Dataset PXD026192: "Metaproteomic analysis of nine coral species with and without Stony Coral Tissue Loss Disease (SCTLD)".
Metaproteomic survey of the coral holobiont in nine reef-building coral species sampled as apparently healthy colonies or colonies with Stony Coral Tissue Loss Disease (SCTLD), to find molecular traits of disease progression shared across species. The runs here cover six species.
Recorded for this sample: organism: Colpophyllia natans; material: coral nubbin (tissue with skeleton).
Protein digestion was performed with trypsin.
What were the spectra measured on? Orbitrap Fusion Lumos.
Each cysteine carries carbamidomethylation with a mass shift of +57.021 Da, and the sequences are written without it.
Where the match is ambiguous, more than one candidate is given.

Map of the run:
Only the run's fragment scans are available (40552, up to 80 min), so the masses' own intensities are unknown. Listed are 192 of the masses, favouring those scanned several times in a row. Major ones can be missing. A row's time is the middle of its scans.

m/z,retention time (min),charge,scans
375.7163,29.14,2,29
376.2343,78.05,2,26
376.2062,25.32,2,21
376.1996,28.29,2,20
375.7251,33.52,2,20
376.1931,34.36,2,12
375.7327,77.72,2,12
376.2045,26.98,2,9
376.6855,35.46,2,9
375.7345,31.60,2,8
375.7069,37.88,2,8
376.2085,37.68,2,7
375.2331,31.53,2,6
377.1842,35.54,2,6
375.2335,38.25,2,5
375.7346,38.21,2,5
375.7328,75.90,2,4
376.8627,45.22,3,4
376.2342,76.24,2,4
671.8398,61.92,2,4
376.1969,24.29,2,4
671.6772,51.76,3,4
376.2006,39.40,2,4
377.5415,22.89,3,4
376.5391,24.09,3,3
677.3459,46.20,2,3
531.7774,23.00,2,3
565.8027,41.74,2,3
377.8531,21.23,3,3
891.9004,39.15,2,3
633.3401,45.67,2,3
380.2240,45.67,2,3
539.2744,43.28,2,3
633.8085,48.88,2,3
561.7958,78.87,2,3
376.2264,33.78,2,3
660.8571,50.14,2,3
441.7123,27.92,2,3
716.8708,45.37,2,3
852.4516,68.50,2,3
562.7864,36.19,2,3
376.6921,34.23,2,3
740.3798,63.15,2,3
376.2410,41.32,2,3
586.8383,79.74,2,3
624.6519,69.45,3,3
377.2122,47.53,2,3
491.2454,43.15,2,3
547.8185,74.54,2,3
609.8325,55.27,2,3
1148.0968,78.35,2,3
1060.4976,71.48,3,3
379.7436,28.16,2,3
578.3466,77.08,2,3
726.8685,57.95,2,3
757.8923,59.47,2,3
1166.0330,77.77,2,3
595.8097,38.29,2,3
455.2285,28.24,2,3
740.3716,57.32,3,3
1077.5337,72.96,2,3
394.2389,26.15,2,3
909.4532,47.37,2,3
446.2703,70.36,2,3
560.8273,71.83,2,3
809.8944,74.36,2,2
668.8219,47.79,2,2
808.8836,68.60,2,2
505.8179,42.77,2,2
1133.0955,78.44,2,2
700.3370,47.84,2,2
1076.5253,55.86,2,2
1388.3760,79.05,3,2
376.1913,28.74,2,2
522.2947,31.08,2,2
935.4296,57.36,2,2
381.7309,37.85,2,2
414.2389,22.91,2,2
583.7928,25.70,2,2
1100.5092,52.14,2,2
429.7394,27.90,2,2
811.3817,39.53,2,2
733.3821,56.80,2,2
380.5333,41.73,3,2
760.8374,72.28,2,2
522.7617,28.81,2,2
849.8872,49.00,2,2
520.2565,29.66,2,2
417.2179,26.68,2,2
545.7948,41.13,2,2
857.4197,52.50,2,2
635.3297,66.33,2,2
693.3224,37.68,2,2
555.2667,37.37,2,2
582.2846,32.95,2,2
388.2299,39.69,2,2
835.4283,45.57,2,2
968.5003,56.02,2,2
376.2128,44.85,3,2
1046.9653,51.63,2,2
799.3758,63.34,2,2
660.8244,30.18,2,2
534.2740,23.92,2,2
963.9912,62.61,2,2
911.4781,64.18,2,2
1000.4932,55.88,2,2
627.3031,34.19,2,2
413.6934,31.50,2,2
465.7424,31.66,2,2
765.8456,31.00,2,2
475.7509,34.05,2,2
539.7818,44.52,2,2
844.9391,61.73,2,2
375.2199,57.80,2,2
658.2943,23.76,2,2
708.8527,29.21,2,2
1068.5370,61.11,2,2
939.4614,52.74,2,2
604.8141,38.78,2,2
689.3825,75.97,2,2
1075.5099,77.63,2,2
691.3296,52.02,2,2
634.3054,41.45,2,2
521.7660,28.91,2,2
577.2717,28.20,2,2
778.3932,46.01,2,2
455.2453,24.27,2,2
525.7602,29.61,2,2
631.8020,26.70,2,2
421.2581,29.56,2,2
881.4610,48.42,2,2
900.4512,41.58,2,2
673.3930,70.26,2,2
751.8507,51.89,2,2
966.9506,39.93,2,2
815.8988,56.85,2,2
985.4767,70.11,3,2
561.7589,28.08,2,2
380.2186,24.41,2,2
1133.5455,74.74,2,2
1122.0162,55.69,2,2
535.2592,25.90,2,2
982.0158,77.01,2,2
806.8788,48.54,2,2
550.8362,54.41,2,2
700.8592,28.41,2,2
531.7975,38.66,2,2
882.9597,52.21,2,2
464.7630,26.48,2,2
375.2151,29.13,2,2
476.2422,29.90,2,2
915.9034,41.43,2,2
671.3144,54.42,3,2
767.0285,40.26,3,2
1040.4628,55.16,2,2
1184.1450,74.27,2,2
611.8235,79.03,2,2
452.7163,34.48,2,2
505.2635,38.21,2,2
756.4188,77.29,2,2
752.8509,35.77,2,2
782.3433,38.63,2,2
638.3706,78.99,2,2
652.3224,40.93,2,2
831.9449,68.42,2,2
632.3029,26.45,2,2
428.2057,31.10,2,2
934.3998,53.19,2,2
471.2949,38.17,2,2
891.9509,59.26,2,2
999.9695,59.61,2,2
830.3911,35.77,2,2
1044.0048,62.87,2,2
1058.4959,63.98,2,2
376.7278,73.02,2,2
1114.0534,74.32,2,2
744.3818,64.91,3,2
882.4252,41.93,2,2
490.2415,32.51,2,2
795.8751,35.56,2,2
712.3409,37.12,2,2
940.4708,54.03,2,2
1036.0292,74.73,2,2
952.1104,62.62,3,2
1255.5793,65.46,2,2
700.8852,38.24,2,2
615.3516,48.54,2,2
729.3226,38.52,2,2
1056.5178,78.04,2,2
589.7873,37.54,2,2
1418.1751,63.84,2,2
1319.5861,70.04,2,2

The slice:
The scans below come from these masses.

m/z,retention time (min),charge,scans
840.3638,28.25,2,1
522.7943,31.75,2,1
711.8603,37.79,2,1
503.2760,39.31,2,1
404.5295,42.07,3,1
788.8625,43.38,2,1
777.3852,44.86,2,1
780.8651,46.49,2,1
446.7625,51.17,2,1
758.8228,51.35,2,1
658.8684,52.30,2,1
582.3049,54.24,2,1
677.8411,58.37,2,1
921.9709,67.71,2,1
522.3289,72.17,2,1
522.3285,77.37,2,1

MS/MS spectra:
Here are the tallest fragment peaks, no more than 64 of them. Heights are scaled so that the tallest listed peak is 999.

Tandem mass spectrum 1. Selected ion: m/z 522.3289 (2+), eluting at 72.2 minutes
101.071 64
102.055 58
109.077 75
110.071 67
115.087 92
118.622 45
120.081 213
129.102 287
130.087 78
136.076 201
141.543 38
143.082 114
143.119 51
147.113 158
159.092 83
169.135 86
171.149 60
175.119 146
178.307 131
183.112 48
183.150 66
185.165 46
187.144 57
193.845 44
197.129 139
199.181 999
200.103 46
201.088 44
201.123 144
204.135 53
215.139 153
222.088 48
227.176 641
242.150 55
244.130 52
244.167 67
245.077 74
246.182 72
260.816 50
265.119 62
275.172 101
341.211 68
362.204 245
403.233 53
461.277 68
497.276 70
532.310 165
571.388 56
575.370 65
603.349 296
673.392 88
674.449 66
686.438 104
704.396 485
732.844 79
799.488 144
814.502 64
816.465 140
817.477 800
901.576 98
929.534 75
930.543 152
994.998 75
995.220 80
Best candidate: LLITAAVSAGK - confident, 99%
Fragment annotation: internal AA-CO = 115.087 | y1-H2O = 129.102 | y1-NH3 = 130.087 | internal AA = 143.082 | y1 = 147.113 | internal IT-CO = 187.144 | internal IT-H2O = 197.129 | a2 = 199.181 | y2 = 204.135 | internal IT = 215.139 | b2 = 227.176 | internal AAV = 242.150 | internal TAA = 244.130 | y3 = 275.172 | y4 = 362.204 | y5 = 461.277 | y6 = 532.310 | y7 = 603.349 | y8 = 704.396 | y9 = 817.477

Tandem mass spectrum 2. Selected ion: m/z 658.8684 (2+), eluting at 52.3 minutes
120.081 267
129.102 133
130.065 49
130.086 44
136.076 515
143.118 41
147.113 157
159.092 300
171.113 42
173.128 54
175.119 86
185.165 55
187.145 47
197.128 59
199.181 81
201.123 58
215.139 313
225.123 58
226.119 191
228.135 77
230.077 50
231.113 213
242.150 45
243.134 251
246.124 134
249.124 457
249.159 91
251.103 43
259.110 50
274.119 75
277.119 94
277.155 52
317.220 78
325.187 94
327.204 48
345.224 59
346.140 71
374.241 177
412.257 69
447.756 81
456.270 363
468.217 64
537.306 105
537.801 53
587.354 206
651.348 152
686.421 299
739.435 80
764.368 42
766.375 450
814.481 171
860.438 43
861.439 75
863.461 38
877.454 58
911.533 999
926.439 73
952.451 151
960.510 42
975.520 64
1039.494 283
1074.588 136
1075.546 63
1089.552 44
Best candidate: ELYPQVLEVAR - confident, 99%
Fragment annotation: Y immonium = 136.076 | internal VA-CO = 143.118 | internal VA = 171.113 | y1 = 175.119 | a2 = 215.139 | b2-H2O = 225.123 | internal PQ = 226.119 | internal QV = 228.135 | b2 = 243.134 | internal LY-CO = 249.159 | internal LY = 277.155 | internal PQV = 325.187 | y3 = 345.224 | y8-NH3++ = 447.756 | y8++ = 456.270 | y9++ = 537.801 | y5 = 587.354 | y6 = 686.421 | y7 = 814.481 | y8 = 911.533 | y9 = 1074.588

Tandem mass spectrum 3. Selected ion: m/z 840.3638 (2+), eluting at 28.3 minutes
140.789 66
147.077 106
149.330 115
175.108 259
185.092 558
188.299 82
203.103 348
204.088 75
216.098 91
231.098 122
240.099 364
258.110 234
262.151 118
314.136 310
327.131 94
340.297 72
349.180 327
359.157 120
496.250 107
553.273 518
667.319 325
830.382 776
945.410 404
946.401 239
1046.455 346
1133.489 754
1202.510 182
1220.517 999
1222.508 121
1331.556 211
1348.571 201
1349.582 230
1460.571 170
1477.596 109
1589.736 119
Best candidate: TTEQSSTN[Deamidated]YNGFSSR - confident, 99%
Fragment annotation: a2 = 175.108 | b2-H2O = 185.092 | b2 = 203.103 | internal QS = 216.098 | internal TE = 231.098 | internal EQ-H2O = 240.099 | internal EQ = 258.110 | y2 = 262.151 | b3-H2O = 314.136 | y3 = 349.180 | internal TEQ = 359.157 | y4 = 496.250 | y5 = 553.273 | y6 = 667.319 | y7 = 830.382 | y8 = 945.410 | y9 = 1046.455 | y10 = 1133.489 | y11-H2O = 1202.510 | y11 = 1220.517 | b12 = 1331.556 | y12 = 1348.571 | y12 iso1 = 1349.582 | y13-NH3 = 1460.571 | y13 = 1477.596

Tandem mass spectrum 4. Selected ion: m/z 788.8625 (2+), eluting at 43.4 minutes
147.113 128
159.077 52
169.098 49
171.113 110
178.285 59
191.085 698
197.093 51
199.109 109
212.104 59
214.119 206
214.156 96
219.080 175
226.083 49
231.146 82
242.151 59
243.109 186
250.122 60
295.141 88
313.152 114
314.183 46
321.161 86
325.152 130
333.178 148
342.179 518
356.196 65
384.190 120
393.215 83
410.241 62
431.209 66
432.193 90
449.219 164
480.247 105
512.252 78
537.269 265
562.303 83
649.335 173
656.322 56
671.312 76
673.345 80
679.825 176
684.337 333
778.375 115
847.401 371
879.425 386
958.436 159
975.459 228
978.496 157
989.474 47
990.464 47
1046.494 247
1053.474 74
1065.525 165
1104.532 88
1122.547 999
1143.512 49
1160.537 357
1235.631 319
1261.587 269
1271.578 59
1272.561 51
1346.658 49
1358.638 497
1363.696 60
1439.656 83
Best candidate: M[Oxidation]APTNAQYFGFGEK - confident, 99%
Fragment annotation: y1 = 147.113 | internal AP = 169.098 | internal PT-CO = 171.113 | a2 = 191.085 | internal PT = 199.109 | b2 = 219.080 | internal PTN-H2O = 295.141 | internal PTN = 313.152 | y3 = 333.178 | internal APTN = 384.190 | y4 = 480.247 | y5 = 537.269 | y12-NH3++ = 671.312 | y12++ = 679.825 | y6 = 684.337 | y7 = 847.401 | y8-NH3 = 958.436 | y8 = 975.459 | y9 = 1046.494 | y10-NH3 = 1143.512 | y10 = 1160.537 | y11 = 1261.587 | y12 = 1358.638

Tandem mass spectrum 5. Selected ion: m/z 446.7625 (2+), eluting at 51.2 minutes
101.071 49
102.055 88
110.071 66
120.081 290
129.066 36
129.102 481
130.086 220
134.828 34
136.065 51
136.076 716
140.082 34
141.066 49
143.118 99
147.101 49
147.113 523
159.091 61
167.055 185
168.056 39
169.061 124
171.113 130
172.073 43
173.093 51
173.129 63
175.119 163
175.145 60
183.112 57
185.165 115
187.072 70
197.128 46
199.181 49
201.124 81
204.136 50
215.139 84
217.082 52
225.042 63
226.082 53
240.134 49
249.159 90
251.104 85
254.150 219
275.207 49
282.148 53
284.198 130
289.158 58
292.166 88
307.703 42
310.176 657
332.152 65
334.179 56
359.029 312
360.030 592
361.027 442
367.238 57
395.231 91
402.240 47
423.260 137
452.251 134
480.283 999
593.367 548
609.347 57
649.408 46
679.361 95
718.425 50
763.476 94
Best candidate: EGLLGLYK - possible, 50%; or EGILGLYK - possible, 50%
Fragment annotation, assuming the first: a1 = 102.055 | y1-H2O = 129.102 | y1-NH3 = 130.086 | Y immonium = 136.076 | internal GL-CO = 143.118 | y1 = 147.113 | b2-H2O = 169.061 | internal GL = 171.113 | b2 = 187.072 | b3-H2O = 282.148 | internal GLL = 284.198 | y2-H2O = 292.166 | y2 = 310.176 | internal GLY = 334.179 | b4-H2O = 395.231 | y3 = 423.260 | b5-H2O = 452.251 | y4 = 480.283 | y5 = 593.367 | y7 = 763.476

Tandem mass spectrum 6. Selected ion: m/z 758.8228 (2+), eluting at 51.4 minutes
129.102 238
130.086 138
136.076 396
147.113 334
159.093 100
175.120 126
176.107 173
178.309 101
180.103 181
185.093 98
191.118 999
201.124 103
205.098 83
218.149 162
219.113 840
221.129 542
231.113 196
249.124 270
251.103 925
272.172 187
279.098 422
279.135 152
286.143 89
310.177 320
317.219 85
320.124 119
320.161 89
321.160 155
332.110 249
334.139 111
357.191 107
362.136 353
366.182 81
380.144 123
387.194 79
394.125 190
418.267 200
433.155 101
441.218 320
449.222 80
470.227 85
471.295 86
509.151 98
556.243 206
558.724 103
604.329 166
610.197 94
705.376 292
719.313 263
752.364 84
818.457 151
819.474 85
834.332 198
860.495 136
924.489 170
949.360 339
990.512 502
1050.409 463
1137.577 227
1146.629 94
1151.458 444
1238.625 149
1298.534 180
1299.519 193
Best candidate: FAFTTDDYDMYK - confident, 99%
Fragment annotation: y1-H2O = 129.102 | y1-NH3 = 130.086 | Y immonium = 136.076 | y1 = 147.113 | a2 = 191.118 | b2 = 219.113 | y2 = 310.177 | internal AFT = 320.161 | internal TDD = 332.110 | b3 = 366.182 | internal DDY = 394.125 | internal TTDD = 433.155 | y3 = 441.218 | b4-H2O = 449.222 | internal DDYD = 509.151 | y4 = 556.243 | y5 = 719.313 | y6 = 834.332 | y7 = 949.360 | y8 = 1050.409 | y9 = 1151.458 | y10 = 1298.534

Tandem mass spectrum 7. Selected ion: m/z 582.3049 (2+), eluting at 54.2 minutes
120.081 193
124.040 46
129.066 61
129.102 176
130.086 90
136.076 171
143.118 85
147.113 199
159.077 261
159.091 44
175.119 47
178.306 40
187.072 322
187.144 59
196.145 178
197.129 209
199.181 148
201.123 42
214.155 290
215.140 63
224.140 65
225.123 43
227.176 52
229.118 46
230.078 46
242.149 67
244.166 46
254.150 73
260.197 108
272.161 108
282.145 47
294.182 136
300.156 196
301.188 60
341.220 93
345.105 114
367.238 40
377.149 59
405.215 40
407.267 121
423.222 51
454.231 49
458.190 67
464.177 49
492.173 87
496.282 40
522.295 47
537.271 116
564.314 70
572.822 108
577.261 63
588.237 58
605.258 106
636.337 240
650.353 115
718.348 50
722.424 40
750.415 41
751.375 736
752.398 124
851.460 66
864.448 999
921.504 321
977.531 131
Best candidate: DAILDNDFLK - confident, 99%
Fragment annotation: F immonium = 120.081 | y1-H2O = 129.102 | y1-NH3 = 130.086 | y1 = 147.113 | a2 = 159.077 | b2 = 187.072 | internal IL-CO = 199.181 | internal LD-CO = 201.123 | internal IL = 227.176 | internal LD = 229.118 | internal DN = 230.078 | y2 = 260.197 | a3 = 272.161 | b3-H2O = 282.145 | b3 = 300.156 | internal DND = 345.105 | internal NDF = 377.149 | y3 = 407.267 | internal LDND = 458.190 | internal DNDF = 492.173 | y4 = 522.295 | y5 = 636.337 | y7 = 864.448 | y8 = 977.531

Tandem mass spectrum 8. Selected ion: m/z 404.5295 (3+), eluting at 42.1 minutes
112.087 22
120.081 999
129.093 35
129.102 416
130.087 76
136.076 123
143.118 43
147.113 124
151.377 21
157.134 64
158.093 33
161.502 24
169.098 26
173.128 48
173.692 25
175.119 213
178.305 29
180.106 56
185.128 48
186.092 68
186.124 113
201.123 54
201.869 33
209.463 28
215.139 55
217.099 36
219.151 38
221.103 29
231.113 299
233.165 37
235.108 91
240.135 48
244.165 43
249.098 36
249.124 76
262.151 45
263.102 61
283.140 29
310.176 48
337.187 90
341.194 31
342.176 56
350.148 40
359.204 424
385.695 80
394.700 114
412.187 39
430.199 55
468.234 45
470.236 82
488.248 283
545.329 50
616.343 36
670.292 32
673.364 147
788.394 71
Best candidate: EFFDGKEPSR - confident, 99%
Fragment annotation: R-NH3 immonium = 112.087 | F immonium = 120.081 | y1-NH3 = 158.093 | y1 = 175.119 | y3++ = 180.106 | internal GK = 186.124 | internal FD-CO = 235.108 | a2 = 249.124 | y2 = 262.151 | internal FD = 263.102 | y6++ = 337.187 | y3-H2O = 341.194 | y3-NH3 = 342.176 | y3 = 359.204 | y7-H2O++ = 385.695 | y7++ = 394.700 | y8++ = 468.234 | y4-H2O = 470.236 | y4 = 488.248 | y5 = 616.343 | y6 = 673.364 | y7 = 788.394

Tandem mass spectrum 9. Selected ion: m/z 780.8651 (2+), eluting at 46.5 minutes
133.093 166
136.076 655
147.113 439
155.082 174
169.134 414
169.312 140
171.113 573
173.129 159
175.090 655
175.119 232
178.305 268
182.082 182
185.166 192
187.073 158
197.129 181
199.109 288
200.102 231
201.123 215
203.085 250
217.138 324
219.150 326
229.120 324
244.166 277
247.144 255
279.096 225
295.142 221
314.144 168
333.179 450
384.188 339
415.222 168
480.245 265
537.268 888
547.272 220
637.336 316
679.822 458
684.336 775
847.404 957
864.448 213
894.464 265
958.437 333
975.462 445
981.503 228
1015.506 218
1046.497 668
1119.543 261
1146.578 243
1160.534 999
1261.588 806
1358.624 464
Against scan 4, the neutral mass is about 15.99 Da lighter. Shared peaks include that scan's y6, y7, y8, y9, y10, y11, y12 and y12++. Moved by the same mass: scan 4's b2 to 203.085.
Best candidate: MAPTNAQYFGFGEK - confident, 99%
Fragment annotation: Y immonium = 136.076 | y1 = 147.113 | internal PT-CO = 171.113 | a2 = 175.090 | internal GE = 187.073 | internal PT = 199.109 | internal AQ = 200.102 | b2 = 203.085 | internal NAQ = 314.144 | y3 = 333.179 | internal APTN = 384.188 | y4 = 480.245 | y5 = 537.268 | y12++ = 679.822 | y6 = 684.336 | y7 = 847.404 | y8-NH3 = 958.437 | y8 = 975.462 | y9 = 1046.497 | y10 = 1160.534 | y11 = 1261.588 | y12 = 1358.624

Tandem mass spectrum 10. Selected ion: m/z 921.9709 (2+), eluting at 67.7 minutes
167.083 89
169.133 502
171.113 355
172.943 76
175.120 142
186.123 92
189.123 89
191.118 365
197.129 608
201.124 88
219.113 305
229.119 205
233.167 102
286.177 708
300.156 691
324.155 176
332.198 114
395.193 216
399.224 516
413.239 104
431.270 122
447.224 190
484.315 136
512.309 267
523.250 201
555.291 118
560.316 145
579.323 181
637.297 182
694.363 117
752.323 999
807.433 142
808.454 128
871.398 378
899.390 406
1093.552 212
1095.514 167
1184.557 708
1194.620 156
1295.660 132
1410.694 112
Best candidate: AVEVLFPPEAQNDFPVA - confident, 99%
Fragment annotation: b2 = 171.113 | y2 = 189.123 | y3 = 286.177 | b3 = 300.156 | internal PPE = 324.155 | internal PPEA = 395.193 | b4 = 399.224 | a5 = 484.315 | b5 = 512.309 | internal PPEAQ = 523.250 | internal PPEAQN = 637.297 | y11 = 1184.557 | b12 = 1295.660 | b13 = 1410.694

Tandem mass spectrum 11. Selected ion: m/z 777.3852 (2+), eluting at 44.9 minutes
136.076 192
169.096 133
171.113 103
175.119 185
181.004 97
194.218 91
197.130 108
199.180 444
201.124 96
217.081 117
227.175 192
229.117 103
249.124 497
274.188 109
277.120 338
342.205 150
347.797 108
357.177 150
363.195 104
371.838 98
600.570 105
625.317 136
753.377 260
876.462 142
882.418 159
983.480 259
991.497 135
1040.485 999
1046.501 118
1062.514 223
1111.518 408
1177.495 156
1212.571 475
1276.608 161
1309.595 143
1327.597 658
Best candidate: ILDTAGTEQFTAMR - confident, 99%
Fragment annotation: y1 = 175.119 | a2 = 199.180 | internal LD-CO = 201.124 | internal DT = 217.081 | b2 = 227.175 | internal LD = 229.117 | internal FT = 249.124 | b3 = 342.205 | y5 = 625.317 | y6 = 753.377 | y7 = 882.418 | y8 = 983.480 | y9 = 1040.485 | y10 = 1111.518 | y11 = 1212.571 | y12-H2O = 1309.595 | y12 = 1327.597

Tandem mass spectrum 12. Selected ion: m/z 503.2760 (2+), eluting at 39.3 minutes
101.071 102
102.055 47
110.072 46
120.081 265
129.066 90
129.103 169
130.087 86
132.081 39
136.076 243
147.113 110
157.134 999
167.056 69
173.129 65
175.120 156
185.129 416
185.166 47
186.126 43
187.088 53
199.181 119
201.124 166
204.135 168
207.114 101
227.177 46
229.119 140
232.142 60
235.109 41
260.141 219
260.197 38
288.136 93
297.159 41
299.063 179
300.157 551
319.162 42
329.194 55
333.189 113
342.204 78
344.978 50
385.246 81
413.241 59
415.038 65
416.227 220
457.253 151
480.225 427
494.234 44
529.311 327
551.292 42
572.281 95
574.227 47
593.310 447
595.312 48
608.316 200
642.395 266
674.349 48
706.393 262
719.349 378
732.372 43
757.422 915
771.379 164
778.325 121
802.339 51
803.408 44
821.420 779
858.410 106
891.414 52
Best candidate: ALDLIM[Oxidation]TGR - confident, 99%
Fragment annotation: a2 = 157.134 | y1 = 175.120 | b2 = 185.129 | internal LI-CO = 199.181 | internal LD-CO = 201.124 | internal LI = 227.177 | internal LD = 229.119 | y2 = 232.142 | y5++ = 297.159 | b3 = 300.157 | y3 = 333.189 | internal LDL = 342.204 | a4 = 385.246 | b4 = 413.241 | y4-CH4SO = 416.227 | y4 = 480.225 | y5-CH4SO = 529.311 | y5 = 593.310 | y6-CH4SO = 642.395 | y6 = 706.393 | y7-CH4SO = 757.422 | y7-H2O = 803.408 | y7 = 821.420

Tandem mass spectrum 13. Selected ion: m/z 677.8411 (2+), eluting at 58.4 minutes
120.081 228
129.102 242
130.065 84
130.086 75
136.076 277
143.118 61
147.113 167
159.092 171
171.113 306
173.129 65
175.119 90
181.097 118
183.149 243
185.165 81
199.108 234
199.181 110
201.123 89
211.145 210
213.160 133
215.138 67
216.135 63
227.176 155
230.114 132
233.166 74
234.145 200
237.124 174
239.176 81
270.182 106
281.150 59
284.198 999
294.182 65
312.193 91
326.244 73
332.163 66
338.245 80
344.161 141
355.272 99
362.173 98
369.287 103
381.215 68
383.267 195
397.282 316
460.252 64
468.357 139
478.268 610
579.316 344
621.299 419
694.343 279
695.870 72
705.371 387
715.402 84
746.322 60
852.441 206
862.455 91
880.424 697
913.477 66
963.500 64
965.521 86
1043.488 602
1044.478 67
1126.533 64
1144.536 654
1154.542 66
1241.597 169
Best candidate: LPTYWDTPFSK - confident, 99%
Fragment annotation: F immonium = 120.081 | y1-H2O = 129.102 | y1-NH3 = 130.086 | Y immonium = 136.076 | y1 = 147.113 | W immonium = 159.092 | internal PT-CO = 171.113 | internal PT-H2O = 181.097 | a2 = 183.149 | internal PT = 199.108 | b2 = 211.145 | y2-H2O = 216.135 | y2 = 234.145 | a3 = 284.198 | b3-H2O = 294.182 | b3 = 312.193 | internal PFS = 332.163 | internal PTY-H2O = 344.161 | internal PTY = 362.173 | y3 = 381.215 | y4-H2O = 460.252 | y4 = 478.268 | y5 = 579.316 | y10++ = 621.299 | y6 = 694.343 | y7 = 880.424 | y8 = 1043.488 | y9-H2O = 1126.533 | y9 = 1144.536 | y10 = 1241.597

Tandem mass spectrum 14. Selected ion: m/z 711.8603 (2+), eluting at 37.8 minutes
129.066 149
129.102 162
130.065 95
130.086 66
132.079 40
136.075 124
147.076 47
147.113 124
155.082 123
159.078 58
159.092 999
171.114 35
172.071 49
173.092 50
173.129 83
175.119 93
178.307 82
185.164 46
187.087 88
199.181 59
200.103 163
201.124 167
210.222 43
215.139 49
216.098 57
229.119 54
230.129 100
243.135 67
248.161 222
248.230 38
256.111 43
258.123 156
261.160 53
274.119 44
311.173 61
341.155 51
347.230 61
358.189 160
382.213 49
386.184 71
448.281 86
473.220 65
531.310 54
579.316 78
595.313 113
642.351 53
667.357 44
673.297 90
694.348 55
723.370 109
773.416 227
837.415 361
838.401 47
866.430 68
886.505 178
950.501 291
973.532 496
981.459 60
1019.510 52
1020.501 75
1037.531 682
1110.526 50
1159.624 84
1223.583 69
Best candidate: GAAWSLNQM[Oxidation]TVTK - confident, 99%
Fragment annotation: b2 = 129.066 | y1-H2O = 129.102 | y1-NH3 = 130.086 | y1 = 147.113 | W immonium = 159.092 | internal SL-CO = 173.129 | b3 = 200.103 | internal SL = 201.124 | internal AW-CO = 230.129 | y2 = 248.161 | internal WS-H2O = 256.111 | internal AW = 258.123 | internal WS = 274.119 | y3 = 347.230 | a4 = 358.189 | b4 = 386.184 | y4 = 448.281 | b5 = 473.220 | y5 = 595.313 | y6 = 723.370 | y7-CH4SO = 773.416 | y7 = 837.415 | y8-CH4SO = 886.505 | y8 = 950.501 | y9-CH4SO = 973.532 | y9-H2O = 1019.510 | y9-NH3 = 1020.501 | y9 = 1037.531

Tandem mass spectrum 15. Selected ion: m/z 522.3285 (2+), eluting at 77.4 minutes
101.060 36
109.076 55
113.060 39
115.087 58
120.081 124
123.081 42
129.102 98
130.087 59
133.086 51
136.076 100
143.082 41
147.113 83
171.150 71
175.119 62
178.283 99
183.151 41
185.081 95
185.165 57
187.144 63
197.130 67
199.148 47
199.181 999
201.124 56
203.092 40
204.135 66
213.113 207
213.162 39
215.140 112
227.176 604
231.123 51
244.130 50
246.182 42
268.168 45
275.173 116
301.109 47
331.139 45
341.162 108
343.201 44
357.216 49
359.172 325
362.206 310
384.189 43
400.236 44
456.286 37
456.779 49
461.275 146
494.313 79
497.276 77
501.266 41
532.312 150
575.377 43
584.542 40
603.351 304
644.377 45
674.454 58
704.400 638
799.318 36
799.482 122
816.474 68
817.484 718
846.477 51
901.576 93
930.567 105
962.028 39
The same precursor as scan 1, but 5 min later. Shared peaks include that scan's y2, y3, y4, y5, y6, y7, y8 and y9.
Best candidate: LLITAAVSAGK - confident, 99%
Fragment annotation: internal AA-CO = 115.087 | y1-H2O = 129.102 | y1-NH3 = 130.087 | internal AA = 143.082 | y1 = 147.113 | internal IT-CO = 187.144 | internal IT-H2O = 197.130 | a2 = 199.181 | y2 = 204.135 | internal IT = 215.140 | b2 = 227.176 | internal TAA = 244.130 | y3 = 275.173 | internal TAAV = 343.201 | internal ITAA = 357.216 | y4 = 362.206 | y9-H2O++ = 400.236 | y10-H2O++ = 456.779 | y5 = 461.275 | y6 = 532.312 | y7 = 603.351 | y8 = 704.400 | y9 = 817.484 | y10 = 930.567

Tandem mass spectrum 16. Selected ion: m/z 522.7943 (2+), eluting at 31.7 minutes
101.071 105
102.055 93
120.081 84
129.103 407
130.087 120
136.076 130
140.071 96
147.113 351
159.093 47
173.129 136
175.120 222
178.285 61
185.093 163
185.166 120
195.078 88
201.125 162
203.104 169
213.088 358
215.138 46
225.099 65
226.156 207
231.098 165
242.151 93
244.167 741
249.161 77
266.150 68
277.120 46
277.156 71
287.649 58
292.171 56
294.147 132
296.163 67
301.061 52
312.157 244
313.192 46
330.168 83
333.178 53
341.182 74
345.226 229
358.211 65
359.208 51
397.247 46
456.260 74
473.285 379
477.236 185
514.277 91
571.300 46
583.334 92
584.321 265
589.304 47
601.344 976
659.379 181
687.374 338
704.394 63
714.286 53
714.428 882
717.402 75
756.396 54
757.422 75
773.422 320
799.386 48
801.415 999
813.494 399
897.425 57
Best candidate: ETVIQQGLR at M+1 - probable, 90%
Fragment annotation: Q immonium = 101.071 | a1 = 102.055 | internal TV-CO = 173.129 | y1 = 175.120 | internal TV = 201.125 | a2 = 203.104 | b2-H2O = 213.088 | b2 = 231.098 | internal IQ = 242.151 | b3-H2O = 312.157 | b3 = 330.168 | y3 = 345.226 | y4-NH3 = 456.260 | y4 = 473.285 | y5-NH3 = 584.321 | y5 = 601.344 | y6 = 714.428 | b7 = 756.396 | y7 = 813.494

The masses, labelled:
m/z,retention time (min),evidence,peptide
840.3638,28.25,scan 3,TTEQSSTN[Deamidated]YNGFSSR
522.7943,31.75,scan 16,ETVIQQGLR at M+1
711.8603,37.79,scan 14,GAAWSLNQM[Oxidation]TVTK
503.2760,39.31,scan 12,ALDLIM[Oxidation]TGR
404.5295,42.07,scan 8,EFFDGKEPSR
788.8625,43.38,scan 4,M[Oxidation]APTNAQYFGFGEK
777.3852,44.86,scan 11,ILDTAGTEQFTAMR
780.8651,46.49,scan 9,MAPTNAQYFGFGEK
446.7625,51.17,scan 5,EGLLGLYK (I or L uncertain)
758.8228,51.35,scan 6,FAFTTDDYDMYK
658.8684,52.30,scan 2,ELYPQVLEVAR
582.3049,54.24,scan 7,DAILDNDFLK
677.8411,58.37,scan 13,LPTYWDTPFSK
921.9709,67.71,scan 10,AVEVLFPPEAQNDFPVA
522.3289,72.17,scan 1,LLITAAVSAGK
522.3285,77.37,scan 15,LLITAAVSAGK